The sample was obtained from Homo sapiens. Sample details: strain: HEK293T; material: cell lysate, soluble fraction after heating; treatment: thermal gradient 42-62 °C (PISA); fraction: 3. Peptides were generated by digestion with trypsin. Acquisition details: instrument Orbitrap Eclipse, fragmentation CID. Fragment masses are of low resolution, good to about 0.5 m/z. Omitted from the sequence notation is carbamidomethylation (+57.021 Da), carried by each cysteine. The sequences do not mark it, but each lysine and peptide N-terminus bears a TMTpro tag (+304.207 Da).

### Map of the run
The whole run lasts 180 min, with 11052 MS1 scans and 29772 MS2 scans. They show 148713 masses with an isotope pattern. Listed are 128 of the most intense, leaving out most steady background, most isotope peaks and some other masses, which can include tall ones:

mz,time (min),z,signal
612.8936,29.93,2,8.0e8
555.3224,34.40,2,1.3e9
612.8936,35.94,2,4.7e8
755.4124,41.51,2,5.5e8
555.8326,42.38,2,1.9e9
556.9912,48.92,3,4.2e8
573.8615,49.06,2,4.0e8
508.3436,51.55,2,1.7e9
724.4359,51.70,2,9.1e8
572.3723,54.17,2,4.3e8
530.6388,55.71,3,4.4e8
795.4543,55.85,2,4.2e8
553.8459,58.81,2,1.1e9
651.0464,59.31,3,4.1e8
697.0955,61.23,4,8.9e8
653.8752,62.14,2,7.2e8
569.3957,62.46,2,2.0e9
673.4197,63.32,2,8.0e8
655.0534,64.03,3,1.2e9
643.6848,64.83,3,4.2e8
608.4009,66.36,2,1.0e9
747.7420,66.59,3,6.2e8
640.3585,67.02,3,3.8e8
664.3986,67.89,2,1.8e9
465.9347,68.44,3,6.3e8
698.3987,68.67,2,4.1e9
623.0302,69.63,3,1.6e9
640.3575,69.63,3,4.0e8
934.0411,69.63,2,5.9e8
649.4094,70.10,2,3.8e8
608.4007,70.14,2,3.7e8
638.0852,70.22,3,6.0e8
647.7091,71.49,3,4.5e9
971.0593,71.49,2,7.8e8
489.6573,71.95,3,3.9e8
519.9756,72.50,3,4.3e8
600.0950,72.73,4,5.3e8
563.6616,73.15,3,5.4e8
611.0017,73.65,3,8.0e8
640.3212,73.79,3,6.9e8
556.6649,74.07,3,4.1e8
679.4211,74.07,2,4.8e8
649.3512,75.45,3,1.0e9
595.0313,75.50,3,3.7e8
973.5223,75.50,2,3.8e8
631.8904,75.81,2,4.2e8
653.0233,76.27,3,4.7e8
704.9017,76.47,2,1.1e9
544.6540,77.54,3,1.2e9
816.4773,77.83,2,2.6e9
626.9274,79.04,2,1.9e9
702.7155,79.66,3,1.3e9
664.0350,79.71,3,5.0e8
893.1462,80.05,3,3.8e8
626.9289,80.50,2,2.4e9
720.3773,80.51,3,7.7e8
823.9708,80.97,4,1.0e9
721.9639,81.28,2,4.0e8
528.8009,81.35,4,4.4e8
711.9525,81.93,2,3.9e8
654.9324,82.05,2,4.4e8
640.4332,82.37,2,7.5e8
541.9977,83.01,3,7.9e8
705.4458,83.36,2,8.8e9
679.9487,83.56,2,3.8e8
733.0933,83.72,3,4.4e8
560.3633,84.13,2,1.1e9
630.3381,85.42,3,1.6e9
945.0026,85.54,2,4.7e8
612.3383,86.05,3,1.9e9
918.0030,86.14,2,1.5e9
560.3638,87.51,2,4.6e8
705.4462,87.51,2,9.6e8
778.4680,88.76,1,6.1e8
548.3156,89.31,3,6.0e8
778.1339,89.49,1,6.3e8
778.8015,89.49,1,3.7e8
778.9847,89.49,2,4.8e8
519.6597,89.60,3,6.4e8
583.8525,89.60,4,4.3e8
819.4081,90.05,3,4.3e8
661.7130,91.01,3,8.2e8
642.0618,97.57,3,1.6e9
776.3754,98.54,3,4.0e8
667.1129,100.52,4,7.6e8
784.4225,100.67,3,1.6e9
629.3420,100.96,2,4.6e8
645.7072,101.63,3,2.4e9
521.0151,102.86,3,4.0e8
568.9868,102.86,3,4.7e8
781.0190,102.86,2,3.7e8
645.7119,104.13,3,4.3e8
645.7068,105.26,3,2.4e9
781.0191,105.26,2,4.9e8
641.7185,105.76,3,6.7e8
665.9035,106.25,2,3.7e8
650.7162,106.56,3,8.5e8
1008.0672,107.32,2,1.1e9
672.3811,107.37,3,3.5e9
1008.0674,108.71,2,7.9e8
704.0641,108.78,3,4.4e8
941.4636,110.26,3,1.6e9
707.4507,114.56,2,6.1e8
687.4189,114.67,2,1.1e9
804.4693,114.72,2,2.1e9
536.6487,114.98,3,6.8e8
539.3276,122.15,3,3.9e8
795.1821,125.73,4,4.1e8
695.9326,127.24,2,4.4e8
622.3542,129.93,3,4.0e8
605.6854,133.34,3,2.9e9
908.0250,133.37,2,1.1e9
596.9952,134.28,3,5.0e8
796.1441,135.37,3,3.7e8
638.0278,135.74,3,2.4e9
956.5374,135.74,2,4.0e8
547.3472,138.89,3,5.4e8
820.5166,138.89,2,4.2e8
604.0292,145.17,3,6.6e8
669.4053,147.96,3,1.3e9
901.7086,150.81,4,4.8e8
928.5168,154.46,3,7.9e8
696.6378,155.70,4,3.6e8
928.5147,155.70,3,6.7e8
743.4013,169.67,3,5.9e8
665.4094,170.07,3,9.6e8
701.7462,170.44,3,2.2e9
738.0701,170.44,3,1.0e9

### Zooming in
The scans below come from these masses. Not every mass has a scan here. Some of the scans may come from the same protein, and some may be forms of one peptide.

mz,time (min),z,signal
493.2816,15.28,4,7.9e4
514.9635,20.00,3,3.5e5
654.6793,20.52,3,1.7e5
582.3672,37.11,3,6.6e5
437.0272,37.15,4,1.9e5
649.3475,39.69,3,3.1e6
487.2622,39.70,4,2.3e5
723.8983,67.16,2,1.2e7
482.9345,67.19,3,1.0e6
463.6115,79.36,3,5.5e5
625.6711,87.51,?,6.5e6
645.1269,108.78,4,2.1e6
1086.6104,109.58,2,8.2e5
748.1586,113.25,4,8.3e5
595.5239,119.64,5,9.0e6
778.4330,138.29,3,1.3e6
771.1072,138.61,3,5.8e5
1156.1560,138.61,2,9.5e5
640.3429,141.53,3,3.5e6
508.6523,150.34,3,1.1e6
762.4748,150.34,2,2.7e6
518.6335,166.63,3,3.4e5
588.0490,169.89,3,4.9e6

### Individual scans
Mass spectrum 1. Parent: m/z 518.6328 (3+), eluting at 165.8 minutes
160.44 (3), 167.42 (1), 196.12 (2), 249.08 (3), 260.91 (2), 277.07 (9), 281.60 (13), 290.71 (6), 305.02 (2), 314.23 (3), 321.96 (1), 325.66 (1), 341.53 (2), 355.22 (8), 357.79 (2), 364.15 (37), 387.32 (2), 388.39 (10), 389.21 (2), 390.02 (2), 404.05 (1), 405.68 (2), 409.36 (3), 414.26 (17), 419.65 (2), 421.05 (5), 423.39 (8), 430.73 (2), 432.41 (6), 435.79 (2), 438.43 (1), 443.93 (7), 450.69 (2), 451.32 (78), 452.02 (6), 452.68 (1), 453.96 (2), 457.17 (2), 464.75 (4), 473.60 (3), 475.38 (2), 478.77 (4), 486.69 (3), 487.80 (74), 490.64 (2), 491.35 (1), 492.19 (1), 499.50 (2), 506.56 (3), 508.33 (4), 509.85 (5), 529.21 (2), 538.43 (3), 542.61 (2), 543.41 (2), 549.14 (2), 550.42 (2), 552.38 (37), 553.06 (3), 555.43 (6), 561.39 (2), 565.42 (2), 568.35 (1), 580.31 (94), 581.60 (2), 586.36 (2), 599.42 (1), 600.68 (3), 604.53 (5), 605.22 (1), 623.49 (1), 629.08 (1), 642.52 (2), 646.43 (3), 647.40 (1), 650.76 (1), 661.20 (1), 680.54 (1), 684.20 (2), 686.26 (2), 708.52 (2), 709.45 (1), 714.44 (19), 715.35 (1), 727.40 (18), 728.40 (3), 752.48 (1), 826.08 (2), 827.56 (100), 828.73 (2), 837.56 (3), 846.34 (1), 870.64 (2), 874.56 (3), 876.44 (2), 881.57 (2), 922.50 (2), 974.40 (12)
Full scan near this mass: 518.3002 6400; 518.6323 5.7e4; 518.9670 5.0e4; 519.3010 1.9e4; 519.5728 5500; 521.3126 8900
Assigned peaks: 451.32: y1 +K, 580.31: y2 +E, 727.40: y3 +F, 364.15: y3++, 714.44: b3 +FFD, 827.56: b4 +I, 414.26: b4++, 974.40: b5 +F, 487.80: b5++, 686.26: a3, 715.35: b3 M+1, 728.40: y3 M+1, 828.73: b4 M+1
Sequences that fit: {"FFDIFEK": "about even, 60%", "FFDLFEK": "less likely, 35%"}
I/L variants: identical fragment masses.
From: Triacylglycerol hydrolase DDHD2 (DDHD2, O94830) (or a close relative)

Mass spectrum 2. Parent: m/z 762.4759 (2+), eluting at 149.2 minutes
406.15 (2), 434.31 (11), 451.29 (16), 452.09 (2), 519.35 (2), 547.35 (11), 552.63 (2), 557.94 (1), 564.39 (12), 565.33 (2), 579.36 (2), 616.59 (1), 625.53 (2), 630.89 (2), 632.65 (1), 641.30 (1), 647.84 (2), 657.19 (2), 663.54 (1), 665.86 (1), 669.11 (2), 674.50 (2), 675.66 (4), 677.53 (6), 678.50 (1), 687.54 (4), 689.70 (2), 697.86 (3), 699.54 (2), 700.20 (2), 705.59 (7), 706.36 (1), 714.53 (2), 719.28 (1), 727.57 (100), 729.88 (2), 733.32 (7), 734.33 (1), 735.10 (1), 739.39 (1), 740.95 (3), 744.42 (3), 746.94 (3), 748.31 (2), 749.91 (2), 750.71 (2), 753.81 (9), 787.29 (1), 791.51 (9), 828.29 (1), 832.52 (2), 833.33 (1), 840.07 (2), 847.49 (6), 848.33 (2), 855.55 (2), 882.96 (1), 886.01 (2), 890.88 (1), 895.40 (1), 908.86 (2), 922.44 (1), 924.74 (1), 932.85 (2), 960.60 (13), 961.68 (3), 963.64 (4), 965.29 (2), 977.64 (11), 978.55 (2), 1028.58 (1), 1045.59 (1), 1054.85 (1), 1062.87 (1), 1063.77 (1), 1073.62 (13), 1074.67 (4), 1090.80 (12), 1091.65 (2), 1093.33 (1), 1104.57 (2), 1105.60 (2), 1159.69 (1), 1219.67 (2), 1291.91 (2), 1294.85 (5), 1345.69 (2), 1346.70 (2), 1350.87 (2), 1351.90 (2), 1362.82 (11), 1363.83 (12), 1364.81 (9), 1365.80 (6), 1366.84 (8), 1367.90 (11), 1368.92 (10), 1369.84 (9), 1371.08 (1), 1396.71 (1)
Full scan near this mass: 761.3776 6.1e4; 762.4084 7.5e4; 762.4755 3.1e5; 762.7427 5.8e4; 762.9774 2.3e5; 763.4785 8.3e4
Assigned peaks: 451.29: y1 +K, 564.39: y2 +L, 677.53: y3 +L, 791.51: y4 +N, 977.64: y5 +W, 1090.80: y6 +L, 434.31: b1 +E, 547.35: b2 +L, 733.32: b3 +W, 847.49: b4 +N, 960.60: b5 +L, 1073.62: b6 +L, 705.59: a3, 753.81: precursor-H2O++, 565.33: y2 M+1, 678.50: y3 M+1, 734.33: b3 M+1, 848.33: b4 M+1, 961.68: b5 M+1, 978.55: y5 M+1, 1074.67: b6 M+1, 1091.65: y6 M+1
Sequences that fit: {"ELWNLLK": "almost certain, 99%"}
From: Inhibitor of nuclear factor kappa-B kinase subunit beta (IKBKB, O14920)

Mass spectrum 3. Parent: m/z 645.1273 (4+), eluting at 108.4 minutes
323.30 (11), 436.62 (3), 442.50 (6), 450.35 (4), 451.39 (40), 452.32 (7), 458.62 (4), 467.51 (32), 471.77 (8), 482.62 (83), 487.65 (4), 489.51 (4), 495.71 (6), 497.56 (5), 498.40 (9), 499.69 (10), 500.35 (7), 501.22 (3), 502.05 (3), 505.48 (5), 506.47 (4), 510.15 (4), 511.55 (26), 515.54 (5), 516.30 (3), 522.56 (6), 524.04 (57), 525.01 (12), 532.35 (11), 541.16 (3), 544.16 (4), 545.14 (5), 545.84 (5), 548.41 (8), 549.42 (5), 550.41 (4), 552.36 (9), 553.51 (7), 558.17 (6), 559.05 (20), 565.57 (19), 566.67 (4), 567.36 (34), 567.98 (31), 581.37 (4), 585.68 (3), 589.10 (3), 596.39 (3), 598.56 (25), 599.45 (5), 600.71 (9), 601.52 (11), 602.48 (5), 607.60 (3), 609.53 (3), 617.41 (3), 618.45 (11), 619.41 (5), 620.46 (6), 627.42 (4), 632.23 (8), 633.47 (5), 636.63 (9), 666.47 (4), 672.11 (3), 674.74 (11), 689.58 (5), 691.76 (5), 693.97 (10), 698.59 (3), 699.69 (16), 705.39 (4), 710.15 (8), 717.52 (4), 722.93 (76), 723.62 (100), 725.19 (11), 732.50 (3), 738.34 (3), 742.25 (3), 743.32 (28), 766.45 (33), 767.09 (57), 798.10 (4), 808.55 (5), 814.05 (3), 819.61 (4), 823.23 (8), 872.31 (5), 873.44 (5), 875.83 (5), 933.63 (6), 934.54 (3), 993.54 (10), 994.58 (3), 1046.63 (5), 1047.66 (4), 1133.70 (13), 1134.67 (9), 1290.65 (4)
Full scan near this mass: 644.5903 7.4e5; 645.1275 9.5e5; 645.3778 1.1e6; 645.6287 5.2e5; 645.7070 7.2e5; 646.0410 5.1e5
Assigned peaks: 451.39: y1 +K, 565.57: y4++ +MDK, 674.74: y6++ +FA, 722.93: y7++ +P, 482.62: y7+++, 766.45: y8++ +S, 511.55: y8+++, 618.45: b3 +TVL, 705.39: b4 +S, 819.61: b5 +N, 933.63: b6 +N, 467.51: b6++, 1046.63: b7 +L, 524.04: b7++, 1133.70: b8 +S, 567.36: b8++, 725.19: b11++ or y14+++, 452.32: y1 M+1, 619.41: b3 M+1, 934.54: b6 M+1, 1134.67: b8 M+1
Sequences that fit: {"TVLSNNLSPFAMDKK": "almost certain, 99%"}
From: Histone acetyltransferase p300 (EP300, Q09472)

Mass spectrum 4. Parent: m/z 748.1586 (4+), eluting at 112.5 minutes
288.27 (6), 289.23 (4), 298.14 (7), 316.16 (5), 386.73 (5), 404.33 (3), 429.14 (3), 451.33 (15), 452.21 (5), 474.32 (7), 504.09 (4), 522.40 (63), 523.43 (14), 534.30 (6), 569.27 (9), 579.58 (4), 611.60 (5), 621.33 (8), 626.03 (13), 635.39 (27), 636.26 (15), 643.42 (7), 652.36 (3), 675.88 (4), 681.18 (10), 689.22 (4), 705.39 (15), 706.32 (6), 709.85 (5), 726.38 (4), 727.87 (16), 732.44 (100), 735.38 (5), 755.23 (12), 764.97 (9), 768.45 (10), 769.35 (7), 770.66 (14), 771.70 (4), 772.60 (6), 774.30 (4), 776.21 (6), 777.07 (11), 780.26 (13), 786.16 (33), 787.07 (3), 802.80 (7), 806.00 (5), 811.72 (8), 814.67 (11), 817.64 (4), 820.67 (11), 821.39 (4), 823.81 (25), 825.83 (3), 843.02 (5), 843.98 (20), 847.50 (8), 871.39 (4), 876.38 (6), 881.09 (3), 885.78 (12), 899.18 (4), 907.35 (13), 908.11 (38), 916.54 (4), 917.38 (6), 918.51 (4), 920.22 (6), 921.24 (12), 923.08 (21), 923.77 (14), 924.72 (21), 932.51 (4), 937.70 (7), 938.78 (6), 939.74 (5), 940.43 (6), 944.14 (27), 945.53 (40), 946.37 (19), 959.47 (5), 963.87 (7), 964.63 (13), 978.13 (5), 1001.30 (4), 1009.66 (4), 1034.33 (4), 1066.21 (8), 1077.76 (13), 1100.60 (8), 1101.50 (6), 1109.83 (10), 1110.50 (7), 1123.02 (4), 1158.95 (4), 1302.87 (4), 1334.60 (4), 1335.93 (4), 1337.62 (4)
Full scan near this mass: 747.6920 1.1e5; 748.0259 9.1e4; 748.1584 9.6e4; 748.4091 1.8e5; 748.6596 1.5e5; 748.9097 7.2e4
Assigned peaks: 451.33: y1 +K, 522.40: y2 +A, 635.39: y3 +L, 772.60: y4 +H, 675.88: y9++, 806.00: y11++ +EM, 705.39: b4, 569.27: b5++ +K, 626.03: b6++ +I, 755.23: b8++ +EE, 820.67: b9++ +M, 1066.21: b13++, 1109.83: b14++ +S, 786.16: b15+++ +H, 823.81: b16+++ +L, 732.44: y10-H2O++, 452.21: y1 M+1, 523.43: y2 M+1, 636.26: y3 M+1, 706.32: b4 M+1
Sequences that fit: {"TALDKIEEMEM(ox)TNSHLAK": "highly likely, 95%"}
From: Leucine-rich repeat flightless-interacting protein 2 (LRRFIP2, Q9Y608)

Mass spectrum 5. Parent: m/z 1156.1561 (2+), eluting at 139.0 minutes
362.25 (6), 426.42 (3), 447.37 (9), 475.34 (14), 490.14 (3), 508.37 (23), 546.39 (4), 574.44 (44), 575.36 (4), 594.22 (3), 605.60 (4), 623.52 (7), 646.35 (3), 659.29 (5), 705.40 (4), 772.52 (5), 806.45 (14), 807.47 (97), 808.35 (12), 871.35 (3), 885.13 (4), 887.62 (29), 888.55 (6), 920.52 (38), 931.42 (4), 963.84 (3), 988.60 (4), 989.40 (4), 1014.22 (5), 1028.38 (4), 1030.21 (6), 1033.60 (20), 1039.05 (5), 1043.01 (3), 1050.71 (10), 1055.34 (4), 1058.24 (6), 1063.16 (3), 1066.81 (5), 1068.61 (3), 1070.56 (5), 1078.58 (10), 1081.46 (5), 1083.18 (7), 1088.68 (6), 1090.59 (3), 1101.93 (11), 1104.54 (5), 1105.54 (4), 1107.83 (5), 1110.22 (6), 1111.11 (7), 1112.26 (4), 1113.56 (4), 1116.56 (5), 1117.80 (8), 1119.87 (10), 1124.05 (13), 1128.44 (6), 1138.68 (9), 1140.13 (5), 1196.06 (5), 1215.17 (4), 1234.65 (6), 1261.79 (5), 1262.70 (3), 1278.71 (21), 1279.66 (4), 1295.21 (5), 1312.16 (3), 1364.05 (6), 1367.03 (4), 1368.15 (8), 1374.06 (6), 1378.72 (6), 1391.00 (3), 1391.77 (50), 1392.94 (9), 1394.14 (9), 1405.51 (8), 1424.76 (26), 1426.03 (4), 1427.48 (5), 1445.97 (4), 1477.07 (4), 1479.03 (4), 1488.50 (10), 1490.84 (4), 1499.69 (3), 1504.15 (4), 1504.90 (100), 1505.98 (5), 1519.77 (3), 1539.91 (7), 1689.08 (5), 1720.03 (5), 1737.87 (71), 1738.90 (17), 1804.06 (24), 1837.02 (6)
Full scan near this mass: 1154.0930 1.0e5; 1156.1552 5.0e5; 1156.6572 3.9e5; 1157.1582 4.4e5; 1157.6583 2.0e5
Assigned peaks: 508.37: y2 +GK, 623.52: y3 +D, 807.47: y5 +PS, 920.52: y6 +L, 1033.60: y7 +I, 1261.79: y9 +VE, 1424.76: y10 +Y, 1539.91: y11 +D, 1737.87: y13 +PT, 1837.02: y14 +V, 362.25: b1 +G, 475.34: b2 +L, 574.44: b3 +V, 772.52: b5 +PT, 887.62: b6 +D, 1050.71: b7 +Y, 1278.71: b9 +VE, 1391.77: b10 +I, 1504.90: b11 +L, 1689.08: b13 +PS, 1804.06: b14 +D, 1720.03: y13-H2O, 447.37: a2, 546.39: a3, 575.36: b3 M+1, 808.35: y5 M+1, 888.55: b6 M+1, 1262.70: y9 M+1, 1279.66: b9 M+1, 1392.94: b10 M+1, 1505.98: b11 M+1, 1738.90: y13 M+1
Sequences that fit: {"GLVPTDYVEILPSDGK": "almost certain, 99%"}
From: Sorting nexin-9 (SNX9, Q9Y5X1)

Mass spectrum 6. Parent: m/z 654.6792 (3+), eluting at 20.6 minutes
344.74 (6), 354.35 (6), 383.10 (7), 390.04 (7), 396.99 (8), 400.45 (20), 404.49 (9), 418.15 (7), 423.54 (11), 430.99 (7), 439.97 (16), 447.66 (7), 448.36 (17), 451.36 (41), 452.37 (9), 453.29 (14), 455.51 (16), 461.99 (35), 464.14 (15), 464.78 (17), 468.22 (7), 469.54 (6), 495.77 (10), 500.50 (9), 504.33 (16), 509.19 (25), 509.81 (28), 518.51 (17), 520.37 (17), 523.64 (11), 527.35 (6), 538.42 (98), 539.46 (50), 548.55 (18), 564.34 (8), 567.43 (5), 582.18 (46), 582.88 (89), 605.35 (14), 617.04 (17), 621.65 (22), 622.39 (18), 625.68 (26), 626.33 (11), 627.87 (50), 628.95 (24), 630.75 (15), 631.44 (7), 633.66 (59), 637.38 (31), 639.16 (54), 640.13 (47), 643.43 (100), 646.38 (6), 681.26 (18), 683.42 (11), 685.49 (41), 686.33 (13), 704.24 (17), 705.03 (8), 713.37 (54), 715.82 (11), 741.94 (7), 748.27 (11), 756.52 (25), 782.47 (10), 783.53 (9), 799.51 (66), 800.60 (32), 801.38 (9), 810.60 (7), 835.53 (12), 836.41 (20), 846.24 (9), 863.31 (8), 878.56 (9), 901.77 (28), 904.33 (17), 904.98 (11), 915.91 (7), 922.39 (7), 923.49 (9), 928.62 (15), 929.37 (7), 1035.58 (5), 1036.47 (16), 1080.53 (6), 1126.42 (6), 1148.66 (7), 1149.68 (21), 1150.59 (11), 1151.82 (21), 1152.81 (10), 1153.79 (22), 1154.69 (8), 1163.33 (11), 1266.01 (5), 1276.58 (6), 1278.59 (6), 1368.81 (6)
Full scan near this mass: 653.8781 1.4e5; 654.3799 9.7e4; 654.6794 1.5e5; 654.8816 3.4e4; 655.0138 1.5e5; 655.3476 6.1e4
Assigned peaks: 451.36: y1 +K, 538.42: y2 +S, 685.49: y3 +M(ox), 799.51: y4 +N, 400.45: y4++, 564.34: y7++ +SLQ, 748.27: y10++ +HTE, 468.22: b1 +Y, 605.35: b2 +H, 835.53: b4 +TE, 922.39: b5 +S, 461.99: b5++, 1035.58: b6 +L, 518.51: b6++, 582.18: b7++ +Q, 639.16: b8++ +N, 756.52: b10++ +M(ox)S, 520.37: y2-H2O, 782.47: y4-NH3, 452.37: y1 M+1, 686.33: y3 M+1, 800.60: y4 M+1
Sequences that fit: {"YHTESLQNM(ox)SK": "almost certain, 99%"}
From: Protein HEXIM1 (HEXIM1, O94992)

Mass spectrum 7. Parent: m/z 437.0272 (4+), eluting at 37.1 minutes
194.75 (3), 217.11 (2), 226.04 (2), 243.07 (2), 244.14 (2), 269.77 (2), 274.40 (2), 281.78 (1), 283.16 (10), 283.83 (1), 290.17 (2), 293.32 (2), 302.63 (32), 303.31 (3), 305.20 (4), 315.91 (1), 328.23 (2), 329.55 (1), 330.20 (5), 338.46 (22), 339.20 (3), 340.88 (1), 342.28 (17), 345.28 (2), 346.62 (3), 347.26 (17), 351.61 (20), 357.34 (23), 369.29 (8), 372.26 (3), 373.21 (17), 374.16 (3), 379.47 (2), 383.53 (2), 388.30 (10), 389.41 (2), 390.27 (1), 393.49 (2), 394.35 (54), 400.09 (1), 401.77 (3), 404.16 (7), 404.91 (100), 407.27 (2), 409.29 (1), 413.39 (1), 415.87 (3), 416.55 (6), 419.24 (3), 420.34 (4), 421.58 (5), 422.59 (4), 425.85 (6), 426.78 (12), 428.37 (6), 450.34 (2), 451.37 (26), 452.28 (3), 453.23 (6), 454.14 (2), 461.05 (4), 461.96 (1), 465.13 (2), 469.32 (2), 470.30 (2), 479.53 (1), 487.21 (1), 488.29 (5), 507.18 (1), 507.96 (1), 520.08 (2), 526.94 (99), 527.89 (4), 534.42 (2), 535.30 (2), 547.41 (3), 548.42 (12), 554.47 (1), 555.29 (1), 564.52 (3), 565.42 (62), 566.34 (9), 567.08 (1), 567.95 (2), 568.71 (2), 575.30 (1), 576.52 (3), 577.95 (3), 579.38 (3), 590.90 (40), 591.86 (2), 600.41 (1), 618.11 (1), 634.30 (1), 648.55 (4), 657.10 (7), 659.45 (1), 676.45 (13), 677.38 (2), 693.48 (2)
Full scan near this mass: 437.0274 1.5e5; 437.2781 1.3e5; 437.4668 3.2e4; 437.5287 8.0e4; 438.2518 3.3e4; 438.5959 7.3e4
Assigned peaks: 451.37: y1 +K, 565.42: y2 +N, 283.16: y2++, 347.26: y3++ +Q, 369.29: b1++ +K, 404.91: b2++ +A, 526.94: b4++ +PF, 590.90: b5++ +Q, 548.42: y2-NH3, 676.45: y3-NH3, 452.28: y1 M+1, 566.34: y2 M+1, 677.38: y3-NH3 M+1
Sequences that fit: {"KAPFQNK": "almost certain, 98%"}
From: Zinc finger RNA-binding protein (ZFR, Q96KR1)

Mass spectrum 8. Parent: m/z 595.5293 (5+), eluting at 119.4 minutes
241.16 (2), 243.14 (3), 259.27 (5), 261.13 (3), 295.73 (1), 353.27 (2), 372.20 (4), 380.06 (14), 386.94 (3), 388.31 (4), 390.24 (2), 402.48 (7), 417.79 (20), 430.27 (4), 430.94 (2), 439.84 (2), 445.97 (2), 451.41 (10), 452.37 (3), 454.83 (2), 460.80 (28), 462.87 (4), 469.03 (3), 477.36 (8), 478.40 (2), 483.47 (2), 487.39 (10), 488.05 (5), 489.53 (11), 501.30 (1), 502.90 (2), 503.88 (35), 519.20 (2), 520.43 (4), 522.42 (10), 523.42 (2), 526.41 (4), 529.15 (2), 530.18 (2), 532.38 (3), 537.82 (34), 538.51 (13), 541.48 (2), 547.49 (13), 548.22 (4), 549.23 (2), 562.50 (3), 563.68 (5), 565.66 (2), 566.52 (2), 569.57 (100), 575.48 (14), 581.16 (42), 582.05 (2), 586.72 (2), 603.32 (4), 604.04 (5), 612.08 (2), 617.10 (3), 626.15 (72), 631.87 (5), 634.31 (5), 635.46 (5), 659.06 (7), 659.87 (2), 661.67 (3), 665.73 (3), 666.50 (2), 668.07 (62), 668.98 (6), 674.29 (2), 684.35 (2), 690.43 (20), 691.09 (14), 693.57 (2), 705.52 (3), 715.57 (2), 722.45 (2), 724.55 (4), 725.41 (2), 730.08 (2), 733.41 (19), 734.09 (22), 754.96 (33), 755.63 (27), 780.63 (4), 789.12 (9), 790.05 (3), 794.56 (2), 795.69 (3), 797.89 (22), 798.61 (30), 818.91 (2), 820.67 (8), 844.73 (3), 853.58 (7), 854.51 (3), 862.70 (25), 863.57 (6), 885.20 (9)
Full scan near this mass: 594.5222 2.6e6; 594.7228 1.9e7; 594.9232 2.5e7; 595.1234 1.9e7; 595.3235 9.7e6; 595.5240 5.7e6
Compared with scan 4, this peptide measures about 16.00 Da lighter. Shared peaks include that scan's b4, b5++, b6++, b8++, b9++, y1 and y2. Moved by the same mass, divided by the ion's charge: scan 4's y9++ to 668.07, y11++ to 797.89.
Assigned peaks: 451.41: y1 +K, 522.42: y2 +A, 487.39: y6++, 537.82: y7++ +T, 668.07: y9++ +EM, 733.41: y10++ +M, 489.53: y10+++, 797.89: y11++ +E, 862.70: y12++ +E, 575.48: y12+++, 477.36: b2 +TA, 705.52: b4 +LD, 569.57: b5++ +K, 626.15: b6++ +I, 690.43: b7++ +E, 754.96: b8++ +E, 820.67: b9++ +M, 885.20: b10++ +E, 789.12: y11-H2O++, 452.37: y1 M+1, 478.40: b2 M+1, 523.42: y2 M+1
Sequences that fit: {"TALDKIEEMEMTNSHLAK": "almost certain, 99%"}
From: Leucine-rich repeat flightless-interacting protein 2 (LRRFIP2, Q9Y608)

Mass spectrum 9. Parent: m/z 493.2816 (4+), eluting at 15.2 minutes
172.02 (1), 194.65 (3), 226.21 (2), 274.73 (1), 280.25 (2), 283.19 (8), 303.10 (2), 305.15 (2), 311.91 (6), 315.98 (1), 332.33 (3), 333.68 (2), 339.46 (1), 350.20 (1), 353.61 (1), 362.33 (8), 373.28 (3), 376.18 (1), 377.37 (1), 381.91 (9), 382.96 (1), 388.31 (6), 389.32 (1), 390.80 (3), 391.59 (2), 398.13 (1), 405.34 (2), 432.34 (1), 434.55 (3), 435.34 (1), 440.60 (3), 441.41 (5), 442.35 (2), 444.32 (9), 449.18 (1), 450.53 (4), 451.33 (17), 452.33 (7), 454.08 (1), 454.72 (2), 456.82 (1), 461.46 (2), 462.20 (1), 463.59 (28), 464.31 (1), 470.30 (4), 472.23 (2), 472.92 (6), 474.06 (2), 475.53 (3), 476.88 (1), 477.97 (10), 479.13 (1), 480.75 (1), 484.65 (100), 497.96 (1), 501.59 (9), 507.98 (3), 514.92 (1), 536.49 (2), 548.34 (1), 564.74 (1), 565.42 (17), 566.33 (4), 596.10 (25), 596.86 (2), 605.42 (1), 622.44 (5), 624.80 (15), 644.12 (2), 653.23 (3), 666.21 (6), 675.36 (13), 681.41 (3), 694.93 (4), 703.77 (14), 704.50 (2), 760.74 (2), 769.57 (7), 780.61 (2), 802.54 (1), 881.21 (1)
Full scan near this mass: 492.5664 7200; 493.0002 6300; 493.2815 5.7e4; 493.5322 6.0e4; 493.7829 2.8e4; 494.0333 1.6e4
Assigned peaks: 451.33: y1 +K, 565.42: y2 +N, 283.19: y2++, 622.44: y3 +G, 311.91: y3++, 362.33: y4++ +T, 390.80: y5++ +G, 441.41: b5++, 596.10: b8++ +LPV, 624.80: b9++ +G, 675.36: b10++ +T, 703.77: b11++ +G, 452.33: y1 M+1, 566.33: y2 M+1
Sequences that fit: {"HSHSQLPVGTGNK": "almost certain, 99%"}
From: Cyclin-T1 (CCNT1, O60563)

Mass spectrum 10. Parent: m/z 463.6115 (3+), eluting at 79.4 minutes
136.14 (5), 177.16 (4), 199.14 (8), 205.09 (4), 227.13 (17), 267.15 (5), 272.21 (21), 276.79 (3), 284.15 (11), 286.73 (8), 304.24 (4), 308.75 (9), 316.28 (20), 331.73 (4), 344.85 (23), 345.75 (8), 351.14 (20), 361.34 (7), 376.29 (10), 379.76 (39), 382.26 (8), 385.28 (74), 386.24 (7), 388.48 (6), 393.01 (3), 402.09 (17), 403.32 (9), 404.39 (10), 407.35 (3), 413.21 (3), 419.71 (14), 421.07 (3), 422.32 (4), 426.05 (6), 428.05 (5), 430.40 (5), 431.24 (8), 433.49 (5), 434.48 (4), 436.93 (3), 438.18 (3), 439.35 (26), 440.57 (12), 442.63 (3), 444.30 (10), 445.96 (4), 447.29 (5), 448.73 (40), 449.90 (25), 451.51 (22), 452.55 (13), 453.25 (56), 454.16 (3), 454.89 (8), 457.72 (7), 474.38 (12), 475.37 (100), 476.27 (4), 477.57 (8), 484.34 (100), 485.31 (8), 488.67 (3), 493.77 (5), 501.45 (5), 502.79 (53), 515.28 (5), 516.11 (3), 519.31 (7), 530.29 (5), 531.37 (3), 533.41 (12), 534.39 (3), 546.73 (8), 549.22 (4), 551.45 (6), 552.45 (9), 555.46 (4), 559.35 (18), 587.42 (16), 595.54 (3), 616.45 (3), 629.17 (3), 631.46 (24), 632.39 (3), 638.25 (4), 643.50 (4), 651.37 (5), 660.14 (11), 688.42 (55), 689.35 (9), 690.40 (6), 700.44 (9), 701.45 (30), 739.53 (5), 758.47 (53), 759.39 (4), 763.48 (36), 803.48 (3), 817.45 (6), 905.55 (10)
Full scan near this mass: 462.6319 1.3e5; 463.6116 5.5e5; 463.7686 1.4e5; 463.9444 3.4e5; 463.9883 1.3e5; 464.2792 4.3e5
Assigned peaks: 272.21: y2 +PR, 385.28: y3 +I, 484.34: y4 +V, 631.46: y5 +F, 316.28: y5++, 688.42: y6 +G, 344.85: y6++, 817.45: y7 +E, 376.29: b1 +A, 475.37: b2 +V, 701.45: b4 +PE, 758.47: b5 +G, 379.76: b5++, 905.55: b6 +F, 453.25: b6++, 502.79: b7++ +V, 559.35: b8++ +I, 444.30: b6-H2O++, 386.24: y3 M+1, 476.27: b2 M+1, 485.31: y4 M+1, 632.39: y5 M+1, 689.35: y6 M+1, 759.39: b5 M+1
Sequences that fit: {"AVPEGFVIPR": "almost certain, 99%"}
From: Nicotinamide phosphoribosyltransferase (NAMPT, P43490)

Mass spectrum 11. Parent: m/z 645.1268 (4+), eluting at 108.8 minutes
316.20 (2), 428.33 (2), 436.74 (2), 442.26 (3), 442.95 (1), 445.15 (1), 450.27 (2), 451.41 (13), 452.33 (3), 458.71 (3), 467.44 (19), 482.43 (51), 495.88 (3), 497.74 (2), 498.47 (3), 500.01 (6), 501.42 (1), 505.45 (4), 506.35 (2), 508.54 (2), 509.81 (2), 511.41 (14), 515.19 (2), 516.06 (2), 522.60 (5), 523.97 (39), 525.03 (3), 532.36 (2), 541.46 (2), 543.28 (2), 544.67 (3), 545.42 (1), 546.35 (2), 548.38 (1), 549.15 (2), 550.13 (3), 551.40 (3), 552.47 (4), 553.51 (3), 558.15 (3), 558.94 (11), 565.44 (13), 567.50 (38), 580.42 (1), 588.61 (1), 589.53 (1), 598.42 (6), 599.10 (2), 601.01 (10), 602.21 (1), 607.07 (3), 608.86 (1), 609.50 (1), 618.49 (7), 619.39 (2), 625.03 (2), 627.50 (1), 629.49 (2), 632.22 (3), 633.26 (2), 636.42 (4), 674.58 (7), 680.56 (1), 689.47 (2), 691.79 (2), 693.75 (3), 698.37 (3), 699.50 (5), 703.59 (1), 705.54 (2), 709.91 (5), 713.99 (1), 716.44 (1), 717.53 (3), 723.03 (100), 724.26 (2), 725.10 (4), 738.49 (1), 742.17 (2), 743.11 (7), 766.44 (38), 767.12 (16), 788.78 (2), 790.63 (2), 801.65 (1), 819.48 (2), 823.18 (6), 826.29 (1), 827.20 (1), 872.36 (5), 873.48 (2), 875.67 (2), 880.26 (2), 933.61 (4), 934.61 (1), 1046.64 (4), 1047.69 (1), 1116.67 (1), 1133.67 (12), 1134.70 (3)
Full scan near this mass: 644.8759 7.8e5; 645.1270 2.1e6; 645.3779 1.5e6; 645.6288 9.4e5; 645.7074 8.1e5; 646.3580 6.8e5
Same precursor as scan 3 and at about the same time. Shared peaks include scan 3's b8, b8++, y1, y4++, y7++, y7+++, y8++ and y8+++.
Assigned peaks: 451.41: y1 +K, 565.44: y4++ +MDK, 601.01: y5++ +A, 723.03: y7++ +PF, 482.43: y7+++, 766.44: y8++ +S, 511.41: y8+++, 823.18: y9++ +L, 505.45: b2 +TV, 618.49: b3 +L, 933.61: b6 +SNN, 467.44: b6++, 1046.64: b7 +L, 523.97: b7++, 1133.67: b8 +S, 567.50: b8++, 689.47: b10++ +PF, 452.33: y1 M+1, 619.39: b3 M+1, 934.61: b6 M+1, 1047.69: b7 M+1, 1134.70: b8 M+1
Sequences that fit: {"TVLSNNLSPFAMDKK": "almost certain, 99%"}
From: Histone acetyltransferase p300 (EP300, Q09472)

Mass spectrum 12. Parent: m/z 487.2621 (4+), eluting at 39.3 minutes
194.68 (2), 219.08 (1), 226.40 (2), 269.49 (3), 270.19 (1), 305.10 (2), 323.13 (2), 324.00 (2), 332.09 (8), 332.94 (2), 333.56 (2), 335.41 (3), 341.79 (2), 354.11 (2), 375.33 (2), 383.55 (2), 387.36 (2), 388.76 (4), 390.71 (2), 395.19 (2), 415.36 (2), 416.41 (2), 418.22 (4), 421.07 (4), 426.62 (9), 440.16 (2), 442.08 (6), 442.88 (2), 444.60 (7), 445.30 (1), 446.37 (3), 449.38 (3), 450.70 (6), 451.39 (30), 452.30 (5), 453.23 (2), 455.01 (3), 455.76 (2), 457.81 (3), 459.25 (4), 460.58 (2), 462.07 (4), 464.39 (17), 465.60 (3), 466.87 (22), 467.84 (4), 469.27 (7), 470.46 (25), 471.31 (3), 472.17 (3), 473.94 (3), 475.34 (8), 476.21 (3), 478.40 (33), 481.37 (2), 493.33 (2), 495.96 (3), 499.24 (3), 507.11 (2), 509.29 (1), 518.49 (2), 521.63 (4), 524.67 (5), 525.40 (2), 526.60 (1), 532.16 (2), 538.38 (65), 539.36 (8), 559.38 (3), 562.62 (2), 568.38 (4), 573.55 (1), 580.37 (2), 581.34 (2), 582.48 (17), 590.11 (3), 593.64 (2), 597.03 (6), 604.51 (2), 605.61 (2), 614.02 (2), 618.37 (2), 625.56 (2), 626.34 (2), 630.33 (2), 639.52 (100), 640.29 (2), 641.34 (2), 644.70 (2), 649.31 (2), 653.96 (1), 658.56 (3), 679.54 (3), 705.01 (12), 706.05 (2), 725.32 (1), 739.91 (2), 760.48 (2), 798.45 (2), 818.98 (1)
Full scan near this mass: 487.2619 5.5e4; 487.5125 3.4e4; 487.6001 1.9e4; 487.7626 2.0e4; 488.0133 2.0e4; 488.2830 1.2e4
Compared with scan 6, the neutral mass is about 16.00 Da lighter. The peaks in common include scan 6's b7++, b8++, y1 and y2.
Assigned peaks: 451.39: y1 +K, 538.38: y2 +S, 582.48: b7++, 639.52: b8++ +N, 705.01: b9++ +M, 452.30: y1 M+1, 539.36: y2 M+1
Sequences that fit: {"YHTESLQNMSK": "almost certain, 98%"}
From: Protein HEXIM1 (HEXIM1, O94992)

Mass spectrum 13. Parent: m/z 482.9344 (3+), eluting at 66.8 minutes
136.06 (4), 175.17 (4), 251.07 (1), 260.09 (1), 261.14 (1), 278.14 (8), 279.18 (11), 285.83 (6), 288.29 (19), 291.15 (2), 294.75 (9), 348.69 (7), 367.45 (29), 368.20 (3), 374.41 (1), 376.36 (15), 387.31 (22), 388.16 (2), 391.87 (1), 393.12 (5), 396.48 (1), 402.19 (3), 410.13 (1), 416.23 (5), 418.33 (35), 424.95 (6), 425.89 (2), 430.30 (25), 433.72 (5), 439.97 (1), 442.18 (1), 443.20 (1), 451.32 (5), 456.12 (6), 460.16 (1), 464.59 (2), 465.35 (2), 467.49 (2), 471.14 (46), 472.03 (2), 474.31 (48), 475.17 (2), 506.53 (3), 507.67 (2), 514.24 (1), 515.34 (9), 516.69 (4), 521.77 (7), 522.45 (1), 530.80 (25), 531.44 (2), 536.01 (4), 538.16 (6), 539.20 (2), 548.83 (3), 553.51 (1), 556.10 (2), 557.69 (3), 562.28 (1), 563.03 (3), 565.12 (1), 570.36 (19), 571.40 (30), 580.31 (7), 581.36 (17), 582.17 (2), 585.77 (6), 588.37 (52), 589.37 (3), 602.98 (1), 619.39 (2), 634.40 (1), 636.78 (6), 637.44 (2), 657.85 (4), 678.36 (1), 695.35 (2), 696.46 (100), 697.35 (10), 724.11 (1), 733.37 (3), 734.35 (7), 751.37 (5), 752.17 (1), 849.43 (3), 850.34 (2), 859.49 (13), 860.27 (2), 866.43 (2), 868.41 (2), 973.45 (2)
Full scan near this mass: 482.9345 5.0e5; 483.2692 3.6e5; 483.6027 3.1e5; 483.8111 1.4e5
Assigned peaks: 175.17: y1 +R, 288.29: y2 +I, 387.31: y3 +V, 474.31: y4 +S, 588.37: y5 +N, 294.75: y5++, 751.37: y6 +Y, 376.36: y6++, 866.43: y7 +D, 433.72: y7++, 515.34: y8++ +Y, 418.33: b1 +I, 581.36: b2 +Y, 696.46: b3 +D, 859.49: b4 +Y, 430.30: b4++, 530.80: b6++ +NS, 580.31: b7++ +V, 570.36: y5-H2O, 367.45: y6-H2O++, 849.43: y7-NH3, 521.77: b6-H2O++, 571.40: b7-H2O++ or y5-NH3, 136.06: Imm-Y, 388.16: y3 M+1, 475.17: y4 M+1, 582.17: b2 M+1, 589.37: y5 M+1, 697.35: b3 M+1, 850.34: y7-NH3 M+1
Sequences that fit: {"IYDYNSVIR": "almost certain, 99%"}
From: Sorting nexin-9 (SNX9, Q9Y5X1)

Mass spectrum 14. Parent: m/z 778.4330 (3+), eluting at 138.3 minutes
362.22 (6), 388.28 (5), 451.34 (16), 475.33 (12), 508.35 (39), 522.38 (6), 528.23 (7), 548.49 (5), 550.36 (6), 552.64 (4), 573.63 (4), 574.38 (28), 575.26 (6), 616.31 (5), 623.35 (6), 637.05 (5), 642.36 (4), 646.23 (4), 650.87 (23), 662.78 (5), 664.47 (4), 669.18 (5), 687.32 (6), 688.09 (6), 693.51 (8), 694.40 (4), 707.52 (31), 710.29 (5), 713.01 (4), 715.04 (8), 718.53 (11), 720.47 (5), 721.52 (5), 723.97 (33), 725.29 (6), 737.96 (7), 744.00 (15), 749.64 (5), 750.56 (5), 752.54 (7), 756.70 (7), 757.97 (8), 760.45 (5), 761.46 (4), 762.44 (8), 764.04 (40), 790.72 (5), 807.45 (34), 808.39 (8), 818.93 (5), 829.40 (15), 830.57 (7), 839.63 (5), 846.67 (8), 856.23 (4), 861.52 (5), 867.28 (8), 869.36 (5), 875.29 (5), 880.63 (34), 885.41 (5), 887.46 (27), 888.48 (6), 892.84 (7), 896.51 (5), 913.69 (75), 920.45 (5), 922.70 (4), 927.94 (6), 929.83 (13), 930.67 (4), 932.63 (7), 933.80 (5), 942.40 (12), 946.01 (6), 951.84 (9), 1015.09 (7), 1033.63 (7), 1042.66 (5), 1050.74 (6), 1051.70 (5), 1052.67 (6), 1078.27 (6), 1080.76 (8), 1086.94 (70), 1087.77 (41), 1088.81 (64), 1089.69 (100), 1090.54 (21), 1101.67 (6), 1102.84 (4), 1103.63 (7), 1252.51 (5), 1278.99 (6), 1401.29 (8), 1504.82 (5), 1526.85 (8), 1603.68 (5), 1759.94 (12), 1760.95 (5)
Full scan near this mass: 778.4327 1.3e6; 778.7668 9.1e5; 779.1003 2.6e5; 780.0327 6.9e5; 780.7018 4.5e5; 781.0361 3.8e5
Against scan 5, the neutral mass is about 21.98 Da heavier. The peaks in common include that scan's b2, b3, b6, y2, y3, y5, y6 and y7. Moved by the same mass: that scan's b11 to 1526.85, y13 to 1759.94.
Assigned peaks: 451.34: y1 +K, 508.35: y2 +G, 623.35: y3 +D, 807.45: y5 +PS, 920.45: y6 +L, 1033.63: y7 +I, 723.97: y10++ +YVE(na), 1759.94: y13 +PTD, 880.63: y13++, 929.83: y14++ +V, 362.22: b1 +G, 475.33: b2 +L, 574.38: b3 +V, 887.46: b6 +PTD, 650.87: b9++ +YVE(na), 707.52: b10++ +I, 1526.85: b11 +L, 764.04: b11++, 913.69: b14++ +PSD, 942.40: b15++ +G, 808.39: y5 M+1, 888.48: b6 M+1, 1760.95: y13 M+1
Sequences that fit: {"GLVPTDYVEILPSDGK and a sodium ion in place of a proton (+21.982 Da), position not fixed by the fragments": "highly likely, 90%"}
From: Sorting nexin-9 (SNX9, Q9Y5X1)

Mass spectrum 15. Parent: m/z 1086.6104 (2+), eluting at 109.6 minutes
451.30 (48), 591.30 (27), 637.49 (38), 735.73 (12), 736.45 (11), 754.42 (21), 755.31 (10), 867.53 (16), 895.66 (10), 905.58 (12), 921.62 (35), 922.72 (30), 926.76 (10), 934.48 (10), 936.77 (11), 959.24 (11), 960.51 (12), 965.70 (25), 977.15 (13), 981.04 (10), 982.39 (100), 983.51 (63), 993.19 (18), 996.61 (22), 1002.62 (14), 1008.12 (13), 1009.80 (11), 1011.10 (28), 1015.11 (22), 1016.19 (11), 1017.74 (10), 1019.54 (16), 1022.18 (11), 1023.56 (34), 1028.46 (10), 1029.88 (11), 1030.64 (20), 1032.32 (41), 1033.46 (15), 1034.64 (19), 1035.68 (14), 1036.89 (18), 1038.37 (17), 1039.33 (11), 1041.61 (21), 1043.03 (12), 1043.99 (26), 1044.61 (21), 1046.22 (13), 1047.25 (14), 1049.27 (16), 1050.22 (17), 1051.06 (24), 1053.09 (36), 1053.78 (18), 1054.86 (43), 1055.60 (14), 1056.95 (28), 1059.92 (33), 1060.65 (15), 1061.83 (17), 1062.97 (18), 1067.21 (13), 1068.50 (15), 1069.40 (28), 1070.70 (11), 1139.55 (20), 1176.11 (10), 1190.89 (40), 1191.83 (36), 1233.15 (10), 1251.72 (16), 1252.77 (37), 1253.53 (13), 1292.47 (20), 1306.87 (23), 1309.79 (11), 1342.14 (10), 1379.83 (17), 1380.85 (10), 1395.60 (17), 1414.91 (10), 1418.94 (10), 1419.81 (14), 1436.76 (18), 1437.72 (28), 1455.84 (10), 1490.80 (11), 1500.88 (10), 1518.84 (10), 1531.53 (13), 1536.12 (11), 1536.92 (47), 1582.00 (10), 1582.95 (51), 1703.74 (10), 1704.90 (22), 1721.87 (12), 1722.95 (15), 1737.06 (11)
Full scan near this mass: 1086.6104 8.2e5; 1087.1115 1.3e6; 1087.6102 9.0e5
Assigned peaks: 451.30: y1 +K, 637.49: y3 +SV, 921.62: y6 +GQV, 1034.64: y7 +I, 1190.89: y9 +VG, 1418.94: y11 +LD, 1582.00: y12 +Y, 591.30: b3 +NGD, 754.42: b4 +Y, 867.53: b5 +L, 982.39: b6 +D, 1251.72: b9 +VGI, 1436.76: b11 +GQ, 1721.87: b14 +VSV, 1518.84: b12-NH3, 1704.90: b14-NH3, 736.45: y4 or b4-H2O, 755.31: b4 M+1, 983.51: b6 M+1, 1035.68: y7 M+1, 1191.83: y9 M+1, 1722.95: b14 M+1
Sequences that fit: {"NGDYLDVGIGQVSVK": "almost certain, 99%"}
From: Triacylglycerol hydrolase DDHD2 (DDHD2, O94830)

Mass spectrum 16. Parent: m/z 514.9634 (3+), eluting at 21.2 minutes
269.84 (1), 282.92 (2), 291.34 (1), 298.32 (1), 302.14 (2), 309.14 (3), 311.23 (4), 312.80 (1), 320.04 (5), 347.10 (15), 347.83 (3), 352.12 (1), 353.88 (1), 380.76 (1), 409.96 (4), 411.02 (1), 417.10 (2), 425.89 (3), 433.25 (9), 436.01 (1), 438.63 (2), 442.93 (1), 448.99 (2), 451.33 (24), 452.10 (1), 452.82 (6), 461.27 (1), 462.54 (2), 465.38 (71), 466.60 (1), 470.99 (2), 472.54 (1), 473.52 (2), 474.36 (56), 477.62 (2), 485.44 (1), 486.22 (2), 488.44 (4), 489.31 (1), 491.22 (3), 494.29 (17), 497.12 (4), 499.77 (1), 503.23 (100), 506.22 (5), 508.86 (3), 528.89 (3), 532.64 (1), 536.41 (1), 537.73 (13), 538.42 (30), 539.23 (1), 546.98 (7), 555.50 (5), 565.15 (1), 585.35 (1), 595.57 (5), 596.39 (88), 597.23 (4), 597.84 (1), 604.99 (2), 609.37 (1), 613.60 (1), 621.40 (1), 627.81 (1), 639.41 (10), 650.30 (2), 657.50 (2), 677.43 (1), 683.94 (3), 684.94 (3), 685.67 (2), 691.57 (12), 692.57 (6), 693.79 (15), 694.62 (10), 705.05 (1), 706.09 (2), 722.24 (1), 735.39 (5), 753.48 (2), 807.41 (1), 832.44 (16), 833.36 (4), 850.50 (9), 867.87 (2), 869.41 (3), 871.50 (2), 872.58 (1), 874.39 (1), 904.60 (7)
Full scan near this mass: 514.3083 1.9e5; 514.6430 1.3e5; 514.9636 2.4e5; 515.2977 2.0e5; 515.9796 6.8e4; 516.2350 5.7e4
Assigned peaks: 451.33: y1 +K, 538.42: y2 +S, 639.41: y3 +T, 753.48: y4 +N, 850.50: y5 +P, 425.89: y5++, 474.36: y6++ +P, 433.25: b1 +Q, 596.39: b2 +Y, 904.60: b5 +PPN, 452.82: b5++, 503.23: b6++ +T, 465.38: y6-H2O++, 494.29: b6-H2O++, 537.73: b7-H2O++, 539.23: y2 M+1, 597.23: b2 M+1
Sequences that fit: {"QYPPNTSK": "almost certain, 99%"}
From: Nicotinamide phosphoribosyltransferase (NAMPT, P43490)

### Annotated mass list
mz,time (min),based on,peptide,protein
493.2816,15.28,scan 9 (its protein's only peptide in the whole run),HSHSQLPVGTGNK,CCNT1 (rests on one peptide)
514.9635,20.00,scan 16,QYPPNTSK,NAMPT
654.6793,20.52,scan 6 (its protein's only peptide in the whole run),YHTESLQNM(ox)SK,HEXIM1 (rests on one peptide)
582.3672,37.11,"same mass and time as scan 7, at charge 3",KAPFQNK,ZFR
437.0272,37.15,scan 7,KAPFQNK,ZFR
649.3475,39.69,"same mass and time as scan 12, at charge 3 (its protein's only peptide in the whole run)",YHTESLQNMSK,HEXIM1 (rests on one peptide)
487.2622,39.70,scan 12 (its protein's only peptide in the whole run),YHTESLQNMSK,HEXIM1 (rests on one peptide)
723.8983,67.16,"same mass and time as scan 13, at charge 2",IYDYNSVIR,SNX9
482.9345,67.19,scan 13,IYDYNSVIR,SNX9
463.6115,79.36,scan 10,AVPEGFVIPR,NAMPT
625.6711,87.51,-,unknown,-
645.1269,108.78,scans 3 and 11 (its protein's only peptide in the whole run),TVLSNNLSPFAMDKK,EP300 (rests on one peptide)
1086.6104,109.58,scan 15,NGDYLDVGIGQVSVK,DDHD2
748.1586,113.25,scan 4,TALDKIEEMEM(ox)TNSHLAK,LRRFIP2
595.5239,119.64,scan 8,TALDKIEEMEMTNSHLAK,LRRFIP2
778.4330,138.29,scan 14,GLVPTDYVEILPSDGK with a sodium ion in place of a proton (+21.982 Da); the site is not settled,SNX9
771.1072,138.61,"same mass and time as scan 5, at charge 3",GLVPTDYVEILPSDGK,SNX9
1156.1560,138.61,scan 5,GLVPTDYVEILPSDGK,SNX9
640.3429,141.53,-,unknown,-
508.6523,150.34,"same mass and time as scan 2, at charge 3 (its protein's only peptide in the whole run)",ELWNLLK,IKBKB (rests on one peptide)
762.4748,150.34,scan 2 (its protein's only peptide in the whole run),ELWNLLK,IKBKB (rests on one peptide)
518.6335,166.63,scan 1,FFDIFEK (I or L uncertain),DDHD2 (or a close relative)
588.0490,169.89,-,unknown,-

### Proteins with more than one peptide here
- Scans 1 and 15: 2 peptides of Triacylglycerol hydrolase DDHD2 (DDHD2, O94830). These scans cover residues 402-408 and 477-491 of its 711 residues. 1 of the peptides could also come from a close relative.
- Scans 5, 13 and 14: 2 peptides of Sorting nexin-9 (SNX9, Q9Y5X1). These scans cover residues 50-65 and 560-568 of its 595 residues.
- Scans 10 and 16: 2 peptides of Nicotinamide phosphoribosyltransferase (NAMPT, P43490). These scans cover residues 25-32 and 118-127 of its 491 residues.